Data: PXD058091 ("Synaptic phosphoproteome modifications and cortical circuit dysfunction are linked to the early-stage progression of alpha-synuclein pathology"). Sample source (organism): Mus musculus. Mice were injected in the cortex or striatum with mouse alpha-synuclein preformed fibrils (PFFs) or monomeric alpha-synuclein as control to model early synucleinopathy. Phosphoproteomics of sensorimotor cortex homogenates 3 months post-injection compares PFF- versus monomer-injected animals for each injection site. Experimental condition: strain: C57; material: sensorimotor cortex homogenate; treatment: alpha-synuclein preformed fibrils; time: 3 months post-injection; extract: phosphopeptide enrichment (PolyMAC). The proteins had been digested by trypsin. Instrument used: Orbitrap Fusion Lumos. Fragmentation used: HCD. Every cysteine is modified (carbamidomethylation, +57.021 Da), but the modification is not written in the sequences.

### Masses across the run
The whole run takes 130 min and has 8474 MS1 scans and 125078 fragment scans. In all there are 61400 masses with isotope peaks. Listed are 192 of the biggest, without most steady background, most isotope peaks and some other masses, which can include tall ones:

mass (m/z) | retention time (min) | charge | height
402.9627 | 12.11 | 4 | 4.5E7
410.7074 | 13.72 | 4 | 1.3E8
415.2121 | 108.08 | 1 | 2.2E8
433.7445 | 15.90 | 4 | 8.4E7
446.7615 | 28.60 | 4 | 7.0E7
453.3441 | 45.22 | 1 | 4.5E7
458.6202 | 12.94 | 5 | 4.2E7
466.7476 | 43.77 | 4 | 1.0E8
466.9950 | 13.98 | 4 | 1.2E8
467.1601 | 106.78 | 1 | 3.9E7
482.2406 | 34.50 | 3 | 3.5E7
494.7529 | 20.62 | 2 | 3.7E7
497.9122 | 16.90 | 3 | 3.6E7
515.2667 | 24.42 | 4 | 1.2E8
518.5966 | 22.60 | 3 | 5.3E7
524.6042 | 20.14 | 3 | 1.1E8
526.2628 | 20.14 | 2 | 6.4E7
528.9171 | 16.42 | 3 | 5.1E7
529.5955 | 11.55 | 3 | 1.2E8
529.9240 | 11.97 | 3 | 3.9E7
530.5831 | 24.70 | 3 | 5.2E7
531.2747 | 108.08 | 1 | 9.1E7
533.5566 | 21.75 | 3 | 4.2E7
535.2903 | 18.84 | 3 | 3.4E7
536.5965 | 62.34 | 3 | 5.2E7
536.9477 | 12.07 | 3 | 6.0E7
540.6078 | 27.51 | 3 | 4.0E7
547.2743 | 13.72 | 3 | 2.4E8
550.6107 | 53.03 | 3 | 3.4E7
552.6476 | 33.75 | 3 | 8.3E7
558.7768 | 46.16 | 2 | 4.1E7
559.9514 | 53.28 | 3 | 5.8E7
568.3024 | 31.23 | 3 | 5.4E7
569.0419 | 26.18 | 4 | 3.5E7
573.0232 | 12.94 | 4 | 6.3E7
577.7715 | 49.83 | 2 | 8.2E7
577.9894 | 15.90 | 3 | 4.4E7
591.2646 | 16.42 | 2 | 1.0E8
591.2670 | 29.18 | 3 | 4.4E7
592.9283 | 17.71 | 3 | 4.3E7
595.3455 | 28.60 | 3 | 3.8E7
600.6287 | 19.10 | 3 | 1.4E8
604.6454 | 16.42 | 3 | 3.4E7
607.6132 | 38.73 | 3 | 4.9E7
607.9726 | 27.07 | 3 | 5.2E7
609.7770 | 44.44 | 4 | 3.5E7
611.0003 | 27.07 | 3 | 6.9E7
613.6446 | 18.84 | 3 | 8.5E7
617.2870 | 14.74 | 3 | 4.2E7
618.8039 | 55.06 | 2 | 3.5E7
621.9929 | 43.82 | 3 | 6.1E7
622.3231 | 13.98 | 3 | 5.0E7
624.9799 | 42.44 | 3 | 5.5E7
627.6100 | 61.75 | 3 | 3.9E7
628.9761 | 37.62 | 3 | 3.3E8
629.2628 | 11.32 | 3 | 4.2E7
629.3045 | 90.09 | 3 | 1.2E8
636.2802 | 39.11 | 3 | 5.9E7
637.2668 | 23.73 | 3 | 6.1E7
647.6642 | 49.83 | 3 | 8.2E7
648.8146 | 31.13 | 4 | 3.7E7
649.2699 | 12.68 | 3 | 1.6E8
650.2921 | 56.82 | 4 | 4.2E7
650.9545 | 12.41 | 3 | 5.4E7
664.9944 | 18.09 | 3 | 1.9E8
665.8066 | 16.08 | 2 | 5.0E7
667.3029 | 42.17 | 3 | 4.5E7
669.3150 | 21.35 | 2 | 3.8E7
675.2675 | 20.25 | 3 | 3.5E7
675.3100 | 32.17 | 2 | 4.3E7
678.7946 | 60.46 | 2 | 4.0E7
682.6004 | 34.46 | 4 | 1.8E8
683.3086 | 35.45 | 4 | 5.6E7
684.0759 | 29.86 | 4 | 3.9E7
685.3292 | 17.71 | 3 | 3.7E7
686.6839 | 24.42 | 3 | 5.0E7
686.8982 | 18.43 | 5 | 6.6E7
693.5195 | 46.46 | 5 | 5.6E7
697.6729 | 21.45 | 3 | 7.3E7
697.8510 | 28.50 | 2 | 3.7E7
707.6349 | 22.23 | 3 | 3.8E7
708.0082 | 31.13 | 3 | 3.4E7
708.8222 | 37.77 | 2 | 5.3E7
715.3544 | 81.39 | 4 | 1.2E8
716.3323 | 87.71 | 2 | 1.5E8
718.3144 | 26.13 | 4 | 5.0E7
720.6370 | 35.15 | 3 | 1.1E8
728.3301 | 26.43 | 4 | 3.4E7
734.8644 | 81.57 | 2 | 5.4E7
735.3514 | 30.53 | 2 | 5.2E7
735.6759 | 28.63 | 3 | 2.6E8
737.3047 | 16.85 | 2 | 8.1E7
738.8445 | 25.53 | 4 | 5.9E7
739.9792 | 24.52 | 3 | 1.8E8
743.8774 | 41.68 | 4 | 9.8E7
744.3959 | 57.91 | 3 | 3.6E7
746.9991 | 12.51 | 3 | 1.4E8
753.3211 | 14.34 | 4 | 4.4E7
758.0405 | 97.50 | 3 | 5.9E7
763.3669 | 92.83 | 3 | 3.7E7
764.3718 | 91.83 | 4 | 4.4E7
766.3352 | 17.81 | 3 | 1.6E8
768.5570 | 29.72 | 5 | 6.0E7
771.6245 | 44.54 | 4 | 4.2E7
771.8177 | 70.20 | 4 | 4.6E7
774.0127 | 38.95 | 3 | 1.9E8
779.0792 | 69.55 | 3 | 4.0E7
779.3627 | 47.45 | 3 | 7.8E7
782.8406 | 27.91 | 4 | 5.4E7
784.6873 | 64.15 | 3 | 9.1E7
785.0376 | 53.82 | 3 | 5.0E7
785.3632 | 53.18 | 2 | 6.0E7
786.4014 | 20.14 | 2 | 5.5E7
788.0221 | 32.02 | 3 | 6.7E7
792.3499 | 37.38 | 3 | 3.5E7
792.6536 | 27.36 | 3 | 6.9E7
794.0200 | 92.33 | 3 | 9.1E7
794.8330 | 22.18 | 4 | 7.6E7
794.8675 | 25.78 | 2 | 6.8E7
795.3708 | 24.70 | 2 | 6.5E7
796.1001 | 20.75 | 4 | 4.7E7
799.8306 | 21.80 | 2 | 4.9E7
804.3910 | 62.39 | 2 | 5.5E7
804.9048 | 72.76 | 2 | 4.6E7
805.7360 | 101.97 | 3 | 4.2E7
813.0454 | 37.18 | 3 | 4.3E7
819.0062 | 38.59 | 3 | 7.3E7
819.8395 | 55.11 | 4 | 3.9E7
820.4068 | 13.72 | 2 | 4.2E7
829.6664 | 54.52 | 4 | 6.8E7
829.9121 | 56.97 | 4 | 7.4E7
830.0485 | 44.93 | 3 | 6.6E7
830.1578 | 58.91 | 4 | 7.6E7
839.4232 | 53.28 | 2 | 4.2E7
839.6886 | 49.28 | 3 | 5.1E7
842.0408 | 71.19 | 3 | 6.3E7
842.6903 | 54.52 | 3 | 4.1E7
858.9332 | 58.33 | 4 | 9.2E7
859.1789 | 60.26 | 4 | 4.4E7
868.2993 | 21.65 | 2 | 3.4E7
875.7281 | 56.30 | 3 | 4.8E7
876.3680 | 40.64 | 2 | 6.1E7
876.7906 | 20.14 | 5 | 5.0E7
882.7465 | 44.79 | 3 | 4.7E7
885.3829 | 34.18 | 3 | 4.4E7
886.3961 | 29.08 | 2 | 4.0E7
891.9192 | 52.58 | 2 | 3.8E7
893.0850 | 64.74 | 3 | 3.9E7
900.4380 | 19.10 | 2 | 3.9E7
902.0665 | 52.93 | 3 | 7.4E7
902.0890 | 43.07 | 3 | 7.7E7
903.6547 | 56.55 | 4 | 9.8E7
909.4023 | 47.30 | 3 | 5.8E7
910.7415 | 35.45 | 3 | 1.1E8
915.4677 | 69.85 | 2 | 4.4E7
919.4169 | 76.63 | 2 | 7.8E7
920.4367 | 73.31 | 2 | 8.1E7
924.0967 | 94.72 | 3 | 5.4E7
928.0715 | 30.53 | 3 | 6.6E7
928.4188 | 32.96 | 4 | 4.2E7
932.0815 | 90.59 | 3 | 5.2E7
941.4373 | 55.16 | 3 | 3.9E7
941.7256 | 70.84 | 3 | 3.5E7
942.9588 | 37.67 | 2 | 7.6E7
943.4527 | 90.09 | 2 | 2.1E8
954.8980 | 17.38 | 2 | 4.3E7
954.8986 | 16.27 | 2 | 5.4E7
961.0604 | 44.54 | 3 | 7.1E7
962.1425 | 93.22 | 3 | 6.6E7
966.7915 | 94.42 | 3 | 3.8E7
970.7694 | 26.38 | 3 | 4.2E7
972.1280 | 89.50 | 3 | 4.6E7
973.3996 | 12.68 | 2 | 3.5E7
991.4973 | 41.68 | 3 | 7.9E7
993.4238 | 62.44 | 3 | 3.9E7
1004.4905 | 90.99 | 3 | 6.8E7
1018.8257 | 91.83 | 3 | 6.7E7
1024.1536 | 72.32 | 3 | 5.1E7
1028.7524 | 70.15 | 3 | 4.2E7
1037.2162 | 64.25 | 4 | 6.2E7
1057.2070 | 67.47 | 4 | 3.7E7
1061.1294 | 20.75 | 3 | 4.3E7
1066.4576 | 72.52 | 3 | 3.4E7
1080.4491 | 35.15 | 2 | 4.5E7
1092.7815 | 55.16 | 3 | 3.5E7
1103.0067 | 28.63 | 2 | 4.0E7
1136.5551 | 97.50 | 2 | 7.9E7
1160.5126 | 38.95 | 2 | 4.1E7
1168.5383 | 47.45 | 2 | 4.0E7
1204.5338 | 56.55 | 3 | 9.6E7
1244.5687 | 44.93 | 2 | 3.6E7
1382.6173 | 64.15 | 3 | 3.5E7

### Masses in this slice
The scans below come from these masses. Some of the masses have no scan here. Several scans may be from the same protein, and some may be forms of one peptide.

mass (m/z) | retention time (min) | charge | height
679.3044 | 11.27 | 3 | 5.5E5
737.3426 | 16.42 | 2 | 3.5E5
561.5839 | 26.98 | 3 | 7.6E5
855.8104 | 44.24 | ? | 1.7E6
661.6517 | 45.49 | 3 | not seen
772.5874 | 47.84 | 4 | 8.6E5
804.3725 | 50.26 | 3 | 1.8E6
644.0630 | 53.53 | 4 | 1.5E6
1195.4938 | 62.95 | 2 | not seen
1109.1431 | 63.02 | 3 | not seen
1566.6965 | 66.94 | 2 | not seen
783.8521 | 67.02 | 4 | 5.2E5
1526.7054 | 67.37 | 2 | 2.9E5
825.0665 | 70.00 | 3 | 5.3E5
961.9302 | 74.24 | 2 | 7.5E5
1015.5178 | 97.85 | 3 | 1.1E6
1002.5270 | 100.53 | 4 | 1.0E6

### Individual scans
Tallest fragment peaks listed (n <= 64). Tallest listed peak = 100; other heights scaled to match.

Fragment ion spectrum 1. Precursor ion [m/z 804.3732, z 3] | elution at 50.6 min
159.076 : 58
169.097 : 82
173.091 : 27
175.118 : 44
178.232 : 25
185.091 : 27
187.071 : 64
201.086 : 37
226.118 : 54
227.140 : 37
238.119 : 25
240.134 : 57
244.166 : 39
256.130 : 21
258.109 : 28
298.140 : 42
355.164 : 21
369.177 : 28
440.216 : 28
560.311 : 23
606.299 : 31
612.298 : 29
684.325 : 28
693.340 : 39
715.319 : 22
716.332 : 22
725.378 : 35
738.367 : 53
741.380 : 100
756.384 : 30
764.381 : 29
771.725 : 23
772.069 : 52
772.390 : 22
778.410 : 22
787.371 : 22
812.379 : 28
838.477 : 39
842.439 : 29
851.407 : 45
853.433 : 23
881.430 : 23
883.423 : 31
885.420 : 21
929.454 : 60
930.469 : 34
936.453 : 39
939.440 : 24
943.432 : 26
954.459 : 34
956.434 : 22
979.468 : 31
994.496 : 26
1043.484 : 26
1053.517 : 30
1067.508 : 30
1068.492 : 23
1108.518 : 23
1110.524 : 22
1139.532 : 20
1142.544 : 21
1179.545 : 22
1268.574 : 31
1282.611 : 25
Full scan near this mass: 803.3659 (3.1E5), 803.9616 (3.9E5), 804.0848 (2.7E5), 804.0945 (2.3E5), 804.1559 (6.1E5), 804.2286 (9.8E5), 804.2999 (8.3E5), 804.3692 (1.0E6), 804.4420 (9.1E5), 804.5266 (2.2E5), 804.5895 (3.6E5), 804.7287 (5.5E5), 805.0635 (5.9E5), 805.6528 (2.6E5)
Suggested sequence: unknown

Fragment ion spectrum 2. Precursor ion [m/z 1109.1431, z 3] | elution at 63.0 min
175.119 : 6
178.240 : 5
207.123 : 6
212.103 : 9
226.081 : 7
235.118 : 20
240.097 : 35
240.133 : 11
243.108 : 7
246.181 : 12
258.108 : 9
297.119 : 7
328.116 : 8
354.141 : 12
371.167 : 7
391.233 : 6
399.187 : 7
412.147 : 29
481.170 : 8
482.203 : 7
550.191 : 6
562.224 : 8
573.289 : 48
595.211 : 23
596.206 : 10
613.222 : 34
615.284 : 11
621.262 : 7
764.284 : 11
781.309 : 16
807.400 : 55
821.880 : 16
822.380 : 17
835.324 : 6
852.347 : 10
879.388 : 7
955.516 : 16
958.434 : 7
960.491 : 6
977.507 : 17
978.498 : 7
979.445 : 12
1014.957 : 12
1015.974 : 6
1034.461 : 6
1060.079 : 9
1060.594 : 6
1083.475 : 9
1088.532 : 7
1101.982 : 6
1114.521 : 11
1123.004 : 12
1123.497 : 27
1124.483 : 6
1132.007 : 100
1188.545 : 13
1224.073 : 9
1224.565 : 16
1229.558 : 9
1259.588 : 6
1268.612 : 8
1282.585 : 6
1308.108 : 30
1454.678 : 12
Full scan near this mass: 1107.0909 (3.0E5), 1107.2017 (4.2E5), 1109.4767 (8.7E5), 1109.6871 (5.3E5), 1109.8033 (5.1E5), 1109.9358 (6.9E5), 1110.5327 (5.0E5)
Suggested sequence: (ac)-S(ph)QGDSNPAAIPHAAEDIQGDDRWMSQHNR
Posterior probability: 85%
Could also be: (ac)-SQGDS(ph)NPAAIPHAAEDIQGDDRWMSQHNR, 15%
The doubt is over which residue is modified.
Peak assignments for the leading candidate: y1 at 175.12; y7 at 958.43; y8 at 1114.52; y9 at 1229.56; y9^2+ at 615.28; y13^2+ at 821.88; y14^2+ at 879.39; y16^2+ at 979.45; y17^2+ at 1014.96; y18^2+ at 1083.48; y19^2+ at 1132.01; y20^2+ at 1188.55; y21^2+ at 1224.07; y22^2+ at 1259.59; y23^2+ at 1308.11; y19-H2O^2+ at 1123.00; y19-NH3^2+ at 1123.50; b2-H3PO4 at 240.10; b3-H3PO4 at 297.12; b4-H3PO4 at 412.15; b6-H3PO4 at 613.22; b8-H3PO4 at 781.31; b9-H3PO4 at 852.35; int(PH-CO) at 207.12; int(NP) at 212.10; int(PH) at 235.12; int(PAA) at 240.13; int(PHAAED) at 621.26; y13^2+ 13C at 822.38; y21^2+ 13C at 1224.57

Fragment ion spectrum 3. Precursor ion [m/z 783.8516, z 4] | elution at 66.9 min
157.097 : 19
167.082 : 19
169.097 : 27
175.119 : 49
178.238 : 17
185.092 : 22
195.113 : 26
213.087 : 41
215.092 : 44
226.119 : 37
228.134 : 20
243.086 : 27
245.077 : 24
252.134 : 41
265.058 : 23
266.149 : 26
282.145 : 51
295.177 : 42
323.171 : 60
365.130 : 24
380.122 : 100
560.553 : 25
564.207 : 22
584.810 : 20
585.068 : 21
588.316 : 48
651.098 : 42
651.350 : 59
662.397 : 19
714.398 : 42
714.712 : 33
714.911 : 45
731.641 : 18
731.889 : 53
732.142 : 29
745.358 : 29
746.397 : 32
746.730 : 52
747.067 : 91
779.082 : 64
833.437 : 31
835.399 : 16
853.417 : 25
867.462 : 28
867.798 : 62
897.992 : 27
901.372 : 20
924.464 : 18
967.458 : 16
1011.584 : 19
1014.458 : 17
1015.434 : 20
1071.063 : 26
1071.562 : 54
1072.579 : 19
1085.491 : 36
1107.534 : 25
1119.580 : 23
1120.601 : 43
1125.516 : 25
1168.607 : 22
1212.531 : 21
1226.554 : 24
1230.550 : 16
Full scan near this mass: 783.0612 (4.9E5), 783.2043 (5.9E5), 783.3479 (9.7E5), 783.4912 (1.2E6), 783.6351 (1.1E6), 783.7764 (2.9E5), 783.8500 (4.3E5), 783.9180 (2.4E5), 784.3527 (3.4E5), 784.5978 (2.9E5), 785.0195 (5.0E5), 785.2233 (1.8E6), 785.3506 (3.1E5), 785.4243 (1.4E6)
Suggested sequence: QVVEYYASQGIS(ph)PGAPRPSTPAMTPSPS(ph)P
Posterior probability: 45%
Could also be: QVVEYYASQGISPGAPRPSTPAMT(ph)PSPS(ph)P, 15%; QVVEYYASQGISPGAPRPST(ph)PAMTPSPS(ph)P, 15%; QVVEYYASQGISPGAPRPS(ph)TPAMTPSPS(ph)P, 5%; something unlisted, 20%
The doubt is over which residue is modified.
Peak assignments for the leading candidate: y3 at 380.12; y5 at 564.21; b2 at 228.13; b7 at 853.42; b10 at 1125.52; y2-H3PO4 at 185.09; y2-H2O at 265.06; y3-H3PO4 at 282.15; y10-H3PO4 at 967.46; b7-H2O at 835.40

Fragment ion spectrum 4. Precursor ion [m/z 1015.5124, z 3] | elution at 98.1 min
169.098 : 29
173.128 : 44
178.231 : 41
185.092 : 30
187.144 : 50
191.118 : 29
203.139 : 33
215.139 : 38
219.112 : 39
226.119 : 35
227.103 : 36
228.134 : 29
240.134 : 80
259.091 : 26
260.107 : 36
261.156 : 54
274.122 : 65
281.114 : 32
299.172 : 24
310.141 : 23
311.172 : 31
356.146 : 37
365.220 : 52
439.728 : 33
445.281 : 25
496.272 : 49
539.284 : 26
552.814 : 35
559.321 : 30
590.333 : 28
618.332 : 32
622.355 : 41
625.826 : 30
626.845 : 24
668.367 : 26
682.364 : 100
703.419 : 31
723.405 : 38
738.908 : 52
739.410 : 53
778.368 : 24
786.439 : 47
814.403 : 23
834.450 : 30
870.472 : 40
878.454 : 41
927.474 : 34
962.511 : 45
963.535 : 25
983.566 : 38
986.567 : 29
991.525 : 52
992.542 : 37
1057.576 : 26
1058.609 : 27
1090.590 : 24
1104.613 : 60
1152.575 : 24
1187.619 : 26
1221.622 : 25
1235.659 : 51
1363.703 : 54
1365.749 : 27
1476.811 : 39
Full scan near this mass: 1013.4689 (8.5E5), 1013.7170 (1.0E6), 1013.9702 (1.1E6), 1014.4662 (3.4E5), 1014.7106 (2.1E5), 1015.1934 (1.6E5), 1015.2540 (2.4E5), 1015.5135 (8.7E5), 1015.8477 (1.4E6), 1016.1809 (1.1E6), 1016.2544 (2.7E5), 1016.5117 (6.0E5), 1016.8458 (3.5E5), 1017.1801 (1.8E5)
Suggested sequence: ICKPLHELIMQLLEET(ph)PEEKQTTIA
Posterior probability: 55%
Could also be: ICKPLHELIMQLLEETPEEKQT(ph)TIA, 20%; ICKPLHELIMQLLEETPEEKQTT(ph)IA, 10%
The doubt is over which residue is modified.
Peak assignments for the leading candidate: y2 at 203.14; b2 at 274.12; b7 at 878.45; b7^2+ at 439.73; b8 at 991.53; b8^2+ at 496.27; b9 at 1104.61; b9^2+ at 552.81; b10 at 1235.66; b10^2+ at 618.33; b11 at 1363.70; b11^2+ at 682.36; b12 at 1476.81; b12^2+ at 738.91; b13-H2O^2+ at 786.44; int(PEE) at 356.15; int(PLHEL) at 590.33; b12^2+ 13C at 739.41

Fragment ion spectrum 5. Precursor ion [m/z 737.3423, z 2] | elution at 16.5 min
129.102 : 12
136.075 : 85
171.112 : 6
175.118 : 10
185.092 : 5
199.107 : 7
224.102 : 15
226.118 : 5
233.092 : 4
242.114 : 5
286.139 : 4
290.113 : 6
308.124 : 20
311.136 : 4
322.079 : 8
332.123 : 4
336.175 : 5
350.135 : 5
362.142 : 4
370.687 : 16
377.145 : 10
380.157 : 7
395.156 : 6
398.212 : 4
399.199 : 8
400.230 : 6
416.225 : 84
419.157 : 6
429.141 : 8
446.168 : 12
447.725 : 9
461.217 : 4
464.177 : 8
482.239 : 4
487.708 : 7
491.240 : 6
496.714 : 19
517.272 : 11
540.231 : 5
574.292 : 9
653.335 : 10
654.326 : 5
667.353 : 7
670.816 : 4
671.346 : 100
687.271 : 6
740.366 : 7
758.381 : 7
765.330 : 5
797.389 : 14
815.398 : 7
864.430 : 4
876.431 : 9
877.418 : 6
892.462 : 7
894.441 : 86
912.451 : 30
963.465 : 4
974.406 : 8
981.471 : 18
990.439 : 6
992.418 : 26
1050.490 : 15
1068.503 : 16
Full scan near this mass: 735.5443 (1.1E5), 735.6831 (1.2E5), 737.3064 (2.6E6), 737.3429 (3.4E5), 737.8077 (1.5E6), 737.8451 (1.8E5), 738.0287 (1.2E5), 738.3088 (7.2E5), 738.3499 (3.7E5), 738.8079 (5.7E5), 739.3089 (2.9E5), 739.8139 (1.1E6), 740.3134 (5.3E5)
Suggested sequence: TPSPTPQPTS(ph)PQR
Posterior probability: 80%
Could also be: TPSPTPQPT(ph)SPQR, 10%
The doubt is over which residue is modified.
Peak assignments for the leading candidate: y1 at 175.12; y3 at 400.23; y6 at 765.33; y8 at 990.44; b2 at 199.11; b3 at 286.14; y6-H3PO4 at 667.35; y7-H3PO4^2+ at 398.21; y8-H3PO4 at 892.46; a2 at 171.11

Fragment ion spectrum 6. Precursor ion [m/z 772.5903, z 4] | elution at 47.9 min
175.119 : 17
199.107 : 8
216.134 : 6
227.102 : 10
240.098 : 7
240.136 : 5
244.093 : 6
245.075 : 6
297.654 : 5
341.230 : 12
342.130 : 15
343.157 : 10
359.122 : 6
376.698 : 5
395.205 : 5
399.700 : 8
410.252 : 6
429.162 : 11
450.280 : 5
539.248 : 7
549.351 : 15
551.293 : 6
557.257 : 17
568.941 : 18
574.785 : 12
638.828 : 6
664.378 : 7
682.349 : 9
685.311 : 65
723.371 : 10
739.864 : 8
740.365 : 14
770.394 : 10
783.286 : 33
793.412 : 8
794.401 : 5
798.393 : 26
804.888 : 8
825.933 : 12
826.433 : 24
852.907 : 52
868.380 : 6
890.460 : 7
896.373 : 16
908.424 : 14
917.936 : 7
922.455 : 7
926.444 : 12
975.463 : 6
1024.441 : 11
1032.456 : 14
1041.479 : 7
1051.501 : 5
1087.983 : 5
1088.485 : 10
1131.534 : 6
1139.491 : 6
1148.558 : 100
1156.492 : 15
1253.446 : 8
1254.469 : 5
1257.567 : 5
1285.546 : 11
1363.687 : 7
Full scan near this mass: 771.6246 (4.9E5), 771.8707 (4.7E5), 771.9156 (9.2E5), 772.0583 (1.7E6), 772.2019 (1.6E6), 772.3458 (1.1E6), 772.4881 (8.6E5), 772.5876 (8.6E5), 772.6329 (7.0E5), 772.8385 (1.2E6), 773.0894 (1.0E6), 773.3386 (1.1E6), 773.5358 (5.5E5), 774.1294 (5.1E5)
Suggested sequence: RAIS(ph)CDLQDDEPEDSKPEEEDVFKR
Posterior probability: 99%
Peak assignments: y1 at 175.12; y3 at 450.28; y4 at 549.35; y5 at 664.38; y6 at 793.41; y7 at 922.46; y8 at 1051.50; y9 at 1148.56; y9^2+ at 574.79; y10^2+ at 638.83; y11 at 1363.69; y11^2+ at 682.35; y12^2+ at 739.86; y14^2+ at 852.91; y14^3+ at 568.94; y17^2+ at 1032.46; b3 at 341.23; b6 at 783.29; b7 at 896.37; b8 at 1024.44; b10 at 1254.47; y9-NH3 at 1131.53; y15-H2O^2+ at 908.42; y18-NH3^2+ at 1087.98; b4-H3PO4 at 410.25; b6-H3PO4 at 685.31; b6-H3PO4^2+ at 343.16; b7-H3PO4 at 798.39; b7-H3PO4^2+ at 399.70; b8-H3PO4 at 926.44; b9-H3PO4 at 1041.48; b10-H3PO4 at 1156.49; b11-H3PO4 at 1285.55; a7 at 868.38; int(EP-CO) at 199.11; int(SK) at 216.13; int(EP) at 227.10; int(QD) at 244.09; int(DE) at 245.08; int(DEP) at 342.13; int(QDD) at 359.12; int(PEDS) at 429.16; int(PEDSK) at 557.26; y12^2+ 13C at 740.37; y18-NH3^2+ 13C at 1088.49

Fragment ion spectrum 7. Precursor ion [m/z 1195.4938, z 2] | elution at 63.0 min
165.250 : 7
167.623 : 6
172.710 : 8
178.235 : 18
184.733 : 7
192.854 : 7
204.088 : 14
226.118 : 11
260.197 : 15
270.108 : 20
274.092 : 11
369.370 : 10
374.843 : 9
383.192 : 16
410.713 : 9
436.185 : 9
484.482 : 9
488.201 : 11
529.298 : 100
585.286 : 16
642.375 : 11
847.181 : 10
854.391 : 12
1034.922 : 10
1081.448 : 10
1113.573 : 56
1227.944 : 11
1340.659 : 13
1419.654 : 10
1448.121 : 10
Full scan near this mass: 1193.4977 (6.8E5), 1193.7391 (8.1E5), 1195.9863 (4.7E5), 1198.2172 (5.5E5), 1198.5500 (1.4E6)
Suggested sequence: SDDGLSAAS(ph)S(ph)PEPGTSELPGDLK
Posterior probability: 25%
Could also be: SDDGLS(ph)AASS(ph)PEPGTSELPGDLK, 20%; SDDGLS(ph)AAS(ph)SPEPGTSELPGDLK, 5%; S(ph)DDGLSAASS(ph)PEPGTSELPGDLK, 5%; something unlisted, 45%
The doubt is over which residue is modified.
Peak assignments for the leading candidate: y2 at 260.20; y5 at 529.30; y6 at 642.38; y11 at 1113.57; b5 at 488.20; int(PGD) at 270.11; int(LPGD) at 383.19; int(PGTSEL) at 585.29

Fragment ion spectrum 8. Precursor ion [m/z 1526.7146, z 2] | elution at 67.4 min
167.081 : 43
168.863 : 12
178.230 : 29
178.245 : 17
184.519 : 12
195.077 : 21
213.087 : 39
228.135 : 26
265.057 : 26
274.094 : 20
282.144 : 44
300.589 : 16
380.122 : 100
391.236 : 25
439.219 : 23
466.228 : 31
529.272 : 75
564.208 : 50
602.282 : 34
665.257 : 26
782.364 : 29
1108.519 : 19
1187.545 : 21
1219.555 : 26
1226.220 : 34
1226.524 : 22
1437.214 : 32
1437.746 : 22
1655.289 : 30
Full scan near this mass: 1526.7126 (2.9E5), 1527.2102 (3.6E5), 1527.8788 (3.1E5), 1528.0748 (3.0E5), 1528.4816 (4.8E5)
Suggested sequence: QVVEYYASQGISPGAPRPSTPAMTPSPS(ph)P
Posterior probability: 60%
Could also be: something unlisted, 40%
Peak assignments: y3 at 380.12; y5 at 564.21; y6 at 665.26; b2 at 228.14; y2-H2O at 265.06; y3-H3PO4 at 282.14; y5-H3PO4 at 466.23; b4-NH3 at 439.22; b5-NH3 at 602.28

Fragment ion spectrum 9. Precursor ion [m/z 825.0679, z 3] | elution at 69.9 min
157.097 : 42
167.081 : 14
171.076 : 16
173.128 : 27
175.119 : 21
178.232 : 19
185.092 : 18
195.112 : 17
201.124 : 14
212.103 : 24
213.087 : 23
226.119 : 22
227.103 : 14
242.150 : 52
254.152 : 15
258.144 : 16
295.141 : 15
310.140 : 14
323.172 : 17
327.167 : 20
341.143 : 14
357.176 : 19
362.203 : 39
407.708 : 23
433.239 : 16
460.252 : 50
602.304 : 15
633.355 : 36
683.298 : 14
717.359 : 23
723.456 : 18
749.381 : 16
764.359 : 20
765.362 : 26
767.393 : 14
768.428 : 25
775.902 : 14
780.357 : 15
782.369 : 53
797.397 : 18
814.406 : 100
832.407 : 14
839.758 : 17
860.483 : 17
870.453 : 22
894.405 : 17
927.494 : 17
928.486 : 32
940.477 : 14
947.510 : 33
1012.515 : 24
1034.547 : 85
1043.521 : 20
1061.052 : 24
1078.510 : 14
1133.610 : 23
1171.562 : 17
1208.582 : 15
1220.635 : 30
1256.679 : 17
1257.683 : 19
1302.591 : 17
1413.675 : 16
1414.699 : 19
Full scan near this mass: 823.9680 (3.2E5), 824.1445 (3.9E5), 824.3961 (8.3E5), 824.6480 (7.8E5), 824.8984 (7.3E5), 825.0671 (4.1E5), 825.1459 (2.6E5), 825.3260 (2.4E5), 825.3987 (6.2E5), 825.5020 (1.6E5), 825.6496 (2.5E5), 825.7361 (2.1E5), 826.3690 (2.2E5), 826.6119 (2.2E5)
Suggested sequence: LQLGS(ph)SLDSSNASVSSNLSLASQK
Posterior probability: 35%
Could also be: LQLGSS(ph)LDSSNASVSSNLSLASQK, 25%; LQLGSSLDSS(ph)NASVSSNLSLASQK, 10%; LQLGSSLDS(ph)SNASVSSNLSLASQK, 10%; something unlisted, 20%
The doubt is over which residue is modified.
Peak assignments for the leading candidate: y3 at 362.20; y4 at 433.24; y6 at 633.36; y8 at 860.48; y9 at 947.51; y10 at 1034.55; y11 at 1133.61; y12 at 1220.64; b2 at 242.15; b8 at 894.41; y2-NH3 at 258.14

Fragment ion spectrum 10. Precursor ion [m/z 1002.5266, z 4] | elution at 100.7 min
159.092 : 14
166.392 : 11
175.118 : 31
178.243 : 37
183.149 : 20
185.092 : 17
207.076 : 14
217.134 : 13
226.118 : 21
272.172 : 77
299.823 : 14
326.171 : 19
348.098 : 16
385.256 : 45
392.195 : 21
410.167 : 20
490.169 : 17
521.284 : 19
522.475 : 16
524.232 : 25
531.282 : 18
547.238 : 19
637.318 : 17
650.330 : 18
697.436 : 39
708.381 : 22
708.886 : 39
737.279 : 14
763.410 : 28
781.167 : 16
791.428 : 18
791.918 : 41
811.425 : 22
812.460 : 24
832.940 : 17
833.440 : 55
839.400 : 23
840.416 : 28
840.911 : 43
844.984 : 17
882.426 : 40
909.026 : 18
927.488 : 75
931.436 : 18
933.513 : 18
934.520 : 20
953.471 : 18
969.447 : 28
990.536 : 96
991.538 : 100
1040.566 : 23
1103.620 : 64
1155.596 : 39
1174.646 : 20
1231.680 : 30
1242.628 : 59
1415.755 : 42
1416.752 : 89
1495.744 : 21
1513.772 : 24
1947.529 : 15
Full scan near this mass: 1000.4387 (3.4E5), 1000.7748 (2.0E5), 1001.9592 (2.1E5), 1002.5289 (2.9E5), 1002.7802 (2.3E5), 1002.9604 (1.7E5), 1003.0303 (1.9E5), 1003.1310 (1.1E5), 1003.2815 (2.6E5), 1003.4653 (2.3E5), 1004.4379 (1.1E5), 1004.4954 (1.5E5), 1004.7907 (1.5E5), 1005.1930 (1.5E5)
Suggested sequence: S(ph)APVLIHTSKPFLPDIVLTPLSDELSDIDDAQILPR via the M+1 peak
Posterior probability: 35%
Could also be: SAPVLIHTS(ph)KPFLPDIVLTPLSDELSDIDDAQILPR via the M+1 peak, 25%; SAPVLIHT(ph)SKPFLPDIVLTPLSDELSDIDDAQILPR via the M+1 peak, 15%; SAPVLIHTSKPFLPDIVLT(ph)PLSDELSDIDDAQILPR via the M+1 peak, 15%; something unlisted, 10%
The doubt is over which residue is modified.
Peak assignments for the leading candidate: y1 at 175.12; y2 at 272.17; y3 at 385.26; y6 at 697.44; y7 at 812.46; y8 at 927.49; y9 at 1040.57; y10 at 1155.60; y11 at 1242.63; int(LPD) at 326.17

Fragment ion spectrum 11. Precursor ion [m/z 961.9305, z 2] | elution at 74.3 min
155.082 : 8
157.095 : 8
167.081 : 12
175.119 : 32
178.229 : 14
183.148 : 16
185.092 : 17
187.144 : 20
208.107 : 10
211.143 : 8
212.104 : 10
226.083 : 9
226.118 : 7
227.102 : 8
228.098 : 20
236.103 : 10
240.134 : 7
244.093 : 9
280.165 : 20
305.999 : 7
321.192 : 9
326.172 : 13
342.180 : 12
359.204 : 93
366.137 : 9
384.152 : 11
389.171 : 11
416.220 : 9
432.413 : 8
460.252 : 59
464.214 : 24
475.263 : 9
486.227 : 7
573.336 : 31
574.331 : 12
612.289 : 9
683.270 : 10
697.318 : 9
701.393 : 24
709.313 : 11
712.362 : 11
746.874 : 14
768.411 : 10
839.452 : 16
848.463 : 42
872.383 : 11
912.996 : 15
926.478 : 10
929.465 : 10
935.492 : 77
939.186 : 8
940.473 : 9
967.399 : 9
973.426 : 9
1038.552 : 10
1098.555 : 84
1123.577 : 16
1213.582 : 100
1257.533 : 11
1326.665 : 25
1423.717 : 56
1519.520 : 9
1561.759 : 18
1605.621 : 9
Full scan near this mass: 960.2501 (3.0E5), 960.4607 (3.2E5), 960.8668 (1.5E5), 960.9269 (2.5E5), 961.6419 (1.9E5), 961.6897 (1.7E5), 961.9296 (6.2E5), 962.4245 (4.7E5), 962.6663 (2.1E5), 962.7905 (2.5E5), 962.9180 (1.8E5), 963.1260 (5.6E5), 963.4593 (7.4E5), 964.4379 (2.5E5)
Suggested sequence: ASSSS(ph)PLDYSFQLTPSR
Posterior probability: 95%
Peak assignments: y1 at 175.12; y3 at 359.20; y4 at 460.25; y5 at 573.34; y6 at 701.39; y7 at 848.46; y8 at 935.49; y9 at 1098.56; y10 at 1213.58; y11 at 1326.67; y12 at 1423.72; y12^2+ at 712.36; y3-NH3 at 342.18; y13-H3PO4^2+ at 746.87; b3-H2O at 228.10; int(PS-CO) at 157.10; int(PS-H2O) at 167.08; int(PL-CO) at 183.15; int(PS) at 185.09; int(PL) at 211.14; int(PLD) at 326.17

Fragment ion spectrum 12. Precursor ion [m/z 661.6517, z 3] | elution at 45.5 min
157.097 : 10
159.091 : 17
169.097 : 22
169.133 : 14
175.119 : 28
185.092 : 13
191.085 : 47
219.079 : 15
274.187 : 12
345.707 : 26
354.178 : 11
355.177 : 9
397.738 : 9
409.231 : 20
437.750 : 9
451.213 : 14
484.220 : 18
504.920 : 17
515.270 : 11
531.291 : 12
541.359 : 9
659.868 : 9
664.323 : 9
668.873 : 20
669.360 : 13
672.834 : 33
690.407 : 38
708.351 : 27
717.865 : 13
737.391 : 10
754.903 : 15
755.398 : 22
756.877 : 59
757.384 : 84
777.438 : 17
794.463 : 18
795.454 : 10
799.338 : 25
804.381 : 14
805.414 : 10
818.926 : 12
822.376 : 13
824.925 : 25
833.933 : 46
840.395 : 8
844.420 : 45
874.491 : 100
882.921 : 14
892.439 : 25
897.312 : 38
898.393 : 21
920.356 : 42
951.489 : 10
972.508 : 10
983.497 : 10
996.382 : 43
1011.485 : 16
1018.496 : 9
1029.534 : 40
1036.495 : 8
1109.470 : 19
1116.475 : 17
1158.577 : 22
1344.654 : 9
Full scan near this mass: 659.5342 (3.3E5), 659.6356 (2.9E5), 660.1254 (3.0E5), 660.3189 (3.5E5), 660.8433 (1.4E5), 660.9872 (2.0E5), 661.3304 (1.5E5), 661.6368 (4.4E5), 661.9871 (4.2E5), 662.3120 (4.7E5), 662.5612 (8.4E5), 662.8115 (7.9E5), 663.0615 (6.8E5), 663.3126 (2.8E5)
Suggested sequence: RQSS(ph)QDDVLPSPALPHR
Posterior probability: 65%
Could also be: RQS(ph)SQDDVLPSPALPHR, 35%
The doubt is over which residue is modified.
Peak assignments for the leading candidate: y1 at 175.12; y3 at 409.23; y6 at 690.41; y6^2+ at 345.71; y7 at 777.44; y8 at 874.49; y8^2+ at 437.75; b7 at 897.31; b8 at 996.38; b9 at 1109.47; b3-NH3 at 355.18; b7-H3PO4 at 799.34; b9-H3PO4 at 1011.49

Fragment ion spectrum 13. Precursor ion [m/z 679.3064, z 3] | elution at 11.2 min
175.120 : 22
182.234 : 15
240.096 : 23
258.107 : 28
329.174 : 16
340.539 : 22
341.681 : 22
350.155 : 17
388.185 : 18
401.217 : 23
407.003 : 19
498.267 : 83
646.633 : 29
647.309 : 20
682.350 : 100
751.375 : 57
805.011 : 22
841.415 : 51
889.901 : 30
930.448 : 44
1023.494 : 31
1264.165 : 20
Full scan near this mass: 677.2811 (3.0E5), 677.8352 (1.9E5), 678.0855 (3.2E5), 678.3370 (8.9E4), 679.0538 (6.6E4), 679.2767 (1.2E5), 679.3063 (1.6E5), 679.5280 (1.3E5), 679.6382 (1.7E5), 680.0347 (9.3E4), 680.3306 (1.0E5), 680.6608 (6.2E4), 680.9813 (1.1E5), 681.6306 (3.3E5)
Suggested sequence: EQPSKDTESGKS(ph)PSPPER
Posterior probability: 85%
Could also be: something unlisted, 15%
Peak assignments: y1 at 175.12; y3 at 401.22; y4 at 498.27; y6 at 682.35; y6^2+ at 341.68; y16^2+ at 889.90; b2 at 258.11; y7-H3PO4 at 751.38; b2-H2O at 240.10; precursor-H3PO4^3+ at 646.63

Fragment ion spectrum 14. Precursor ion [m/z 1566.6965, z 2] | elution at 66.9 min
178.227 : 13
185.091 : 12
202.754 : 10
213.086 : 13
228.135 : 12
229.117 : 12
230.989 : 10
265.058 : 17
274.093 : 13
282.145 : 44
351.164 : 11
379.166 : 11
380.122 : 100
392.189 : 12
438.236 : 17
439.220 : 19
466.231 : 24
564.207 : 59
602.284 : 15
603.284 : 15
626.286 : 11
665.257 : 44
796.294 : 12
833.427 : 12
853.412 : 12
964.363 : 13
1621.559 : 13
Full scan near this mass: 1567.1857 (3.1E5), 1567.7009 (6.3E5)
Suggested sequence: QVVEYYASQGIS(ph)PGAPRPSTPAMTPSPS(ph)P
Posterior probability: 35%
Could also be: QVVEYYASQGISPGAPRPST(ph)PAMTPSPS(ph)P, 25%; QVVEYYAS(ph)QGISPGAPRPSTPAMTPSPS(ph)P, 10%; QVVEYYASQGISPGAPRPS(ph)TPAMTPSPS(ph)P, 10%; something unlisted, 20%
The doubt is over which residue is modified.
Peak assignments for the leading candidate: y3 at 380.12; y5 at 564.21; y6 at 665.26; y7 at 796.29; b2 at 228.14; b7 at 853.41; y2-H3PO4 at 185.09; y2-H2O at 265.06; y3-H3PO4 at 282.15; y5-H3PO4 at 466.23; b4-H2O at 438.24; b4-NH3 at 439.22; b5-NH3 at 602.28; int(VE) at 229.12

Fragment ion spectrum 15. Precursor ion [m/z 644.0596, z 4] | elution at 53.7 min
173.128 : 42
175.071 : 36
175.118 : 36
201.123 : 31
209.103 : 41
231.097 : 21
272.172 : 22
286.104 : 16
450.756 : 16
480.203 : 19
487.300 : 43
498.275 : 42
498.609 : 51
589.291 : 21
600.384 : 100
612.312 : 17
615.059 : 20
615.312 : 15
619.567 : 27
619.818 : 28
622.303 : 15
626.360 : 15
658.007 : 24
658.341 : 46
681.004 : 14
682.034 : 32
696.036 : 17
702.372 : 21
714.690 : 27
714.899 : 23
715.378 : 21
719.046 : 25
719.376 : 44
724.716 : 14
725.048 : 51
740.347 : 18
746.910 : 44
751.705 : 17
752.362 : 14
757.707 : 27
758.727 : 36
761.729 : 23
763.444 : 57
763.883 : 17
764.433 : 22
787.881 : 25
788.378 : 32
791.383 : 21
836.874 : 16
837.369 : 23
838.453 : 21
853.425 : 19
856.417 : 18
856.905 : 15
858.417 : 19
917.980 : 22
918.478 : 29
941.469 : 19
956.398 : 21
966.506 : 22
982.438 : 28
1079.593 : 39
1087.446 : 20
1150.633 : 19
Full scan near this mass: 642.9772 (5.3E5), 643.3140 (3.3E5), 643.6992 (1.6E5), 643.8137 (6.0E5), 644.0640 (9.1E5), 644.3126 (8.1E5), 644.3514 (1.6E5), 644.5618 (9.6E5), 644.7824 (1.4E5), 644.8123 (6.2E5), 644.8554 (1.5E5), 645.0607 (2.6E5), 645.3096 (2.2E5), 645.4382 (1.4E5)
Suggested sequence: SSQSLHCLS(ph)PRQPNHYLQALR via the M+1 peak
Posterior probability: 85%
Could also be: something unlisted, 15%
Peak assignments: y1 at 175.12; y4 at 487.30; y5 at 600.38; y6 at 763.44; y7^2+ at 450.76; y12^2+ at 746.91; y12^3+ at 498.28; b2 at 175.07; b14^2+ at 836.87; y15-H3PO4^2+ at 917.98; b3-NH3 at 286.10; b9-H3PO4 at 982.44; b14-H3PO4^2+ at 787.88; b15-H3PO4^2+ at 856.42; y12^3+ 13C at 498.61; b14-H3PO4^2+ 13C at 788.38; b14^2+ 13C at 837.37; y15-H3PO4^2+ 13C at 918.48

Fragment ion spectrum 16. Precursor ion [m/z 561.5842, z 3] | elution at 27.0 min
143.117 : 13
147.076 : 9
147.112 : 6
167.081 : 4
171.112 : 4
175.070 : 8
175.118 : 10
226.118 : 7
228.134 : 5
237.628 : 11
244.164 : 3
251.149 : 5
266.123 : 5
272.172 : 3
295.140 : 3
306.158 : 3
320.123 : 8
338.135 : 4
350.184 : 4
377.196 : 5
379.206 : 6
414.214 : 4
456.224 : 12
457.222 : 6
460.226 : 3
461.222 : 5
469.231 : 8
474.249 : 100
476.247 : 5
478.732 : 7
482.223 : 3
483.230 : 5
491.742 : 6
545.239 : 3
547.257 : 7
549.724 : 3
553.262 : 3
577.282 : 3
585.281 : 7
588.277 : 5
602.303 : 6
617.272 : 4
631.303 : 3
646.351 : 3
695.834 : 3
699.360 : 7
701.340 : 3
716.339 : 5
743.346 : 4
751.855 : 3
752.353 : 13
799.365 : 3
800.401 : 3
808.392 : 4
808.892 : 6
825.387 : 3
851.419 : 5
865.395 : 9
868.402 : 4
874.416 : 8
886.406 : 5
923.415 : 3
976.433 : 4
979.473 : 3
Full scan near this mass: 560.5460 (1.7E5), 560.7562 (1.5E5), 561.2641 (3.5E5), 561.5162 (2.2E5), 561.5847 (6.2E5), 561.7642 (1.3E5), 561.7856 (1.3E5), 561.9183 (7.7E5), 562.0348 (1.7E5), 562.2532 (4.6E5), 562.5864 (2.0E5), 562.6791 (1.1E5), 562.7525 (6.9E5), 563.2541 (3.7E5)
Suggested sequence: SSYLHQTS(ph)PQPAMR
Posterior probability: 70%
Could also be: SSYLHQT(ph)SPQPAMR, 30%
The doubt is over which residue is modified.
Peak assignments for the leading candidate: y1 at 175.12; y2 at 306.16; y3 at 377.20; y4 at 474.25; y4^2+ at 237.63; y5 at 602.30; y6 at 699.36; y6^2+ at 350.18; b2 at 175.07; b3 at 338.14; b5 at 588.28; b6 at 716.34; y4-NH3 at 457.22; y5-NH3 at 585.28; b3-H2O at 320.12; b7-H2O at 799.37; b8-H3PO4 at 886.41; a2 at 147.08; int(PQ) at 226.12; int(LH) at 251.15; int(HQ) at 266.12; int(LHQ) at 379.21; int(YLH) at 414.21

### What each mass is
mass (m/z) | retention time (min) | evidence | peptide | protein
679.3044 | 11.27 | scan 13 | EQPSKDTESGKS(ph)PSPPER | Champ1
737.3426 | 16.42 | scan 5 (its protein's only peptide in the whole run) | TPSPTPQPTS(ph)PQR (site uncertain) | Mast4 (rests on one peptide)
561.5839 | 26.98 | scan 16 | SSYLHQTS(ph)PQPAMR (site uncertain) | Pak5
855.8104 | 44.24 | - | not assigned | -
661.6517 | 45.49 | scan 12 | RQSS(ph)QDDVLPSPALPHR (site uncertain) | Cacna1d
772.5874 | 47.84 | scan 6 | RAIS(ph)CDLQDDEPEDSKPEEEDVFKR | Cacna1d
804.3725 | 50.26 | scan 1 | not assigned | -
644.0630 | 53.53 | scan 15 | SSQSLHCLS(ph)PRQPNHYLQALR via the M+1 peak | Cpne6
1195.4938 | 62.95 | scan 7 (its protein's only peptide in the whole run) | SDDGLSAAS(ph)S(ph)PEPGTSELPGDLK (only a guess) | Bcl11b, if the peptide is right (rests on one peptide)
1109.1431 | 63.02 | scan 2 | (ac)-S(ph)QGDSNPAAIPHAAEDIQGDDRWMSQHNR (site uncertain) | Pafah1b2
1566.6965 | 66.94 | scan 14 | QVVEYYASQGIS(ph)PGAPRPSTPAMTPSPS(ph)P (site uncertain) | Cpne6
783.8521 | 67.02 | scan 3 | QVVEYYASQGIS(ph)PGAPRPSTPAMTPSPS(ph)P (only a guess) | Cpne6, if the peptide is right
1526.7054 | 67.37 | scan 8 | QVVEYYASQGISPGAPRPSTPAMTPSPS(ph)P (uncertain) | Cpne6, if the peptide is right
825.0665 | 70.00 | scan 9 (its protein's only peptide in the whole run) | LQLGS(ph)SLDSSNASVSSNLSLASQK (site uncertain) | Camk1d (rests on one peptide)
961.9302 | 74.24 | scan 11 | ASSSS(ph)PLDYSFQLTPSR | Pak5
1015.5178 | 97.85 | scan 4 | ICKPLHELIMQLLEET(ph)PEEKQTTIA (site uncertain) | Pafah1b2
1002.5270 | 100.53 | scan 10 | S(ph)APVLIHTSKPFLPDIVLTPLSDELSDIDDAQILPR via the M+1 peak (site uncertain) | Ralgapa1

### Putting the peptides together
- Scans 2 and 4: 2 peptides of Platelet-activating factor acetylhydrolase IB subunit alpha2 (Pafah1b2, Q61206). These scans cover residues 2-30 and 205-229 of its 229 residues.
- Scans 6 and 12: 2 peptides of Voltage-dependent L-type calcium channel subunit alpha-1D (Cacna1d, Q99246). These scans cover residues 1676-1700 and 1948-1964 of its 2179 residues.
- Scans 11 and 16: 2 peptides of Serine/threonine-protein kinase PAK 5 (Pak5, Q8C015). These scans cover residues 222-238 and 270-283 of its 719 residues.
- Scans 14 and 15: 2 peptides of Copine-6 (Cpne6, Q9Z140). These scans cover residues 322-342 and 529-557 of its 557 residues. Scans 3 and 8 may belong here too.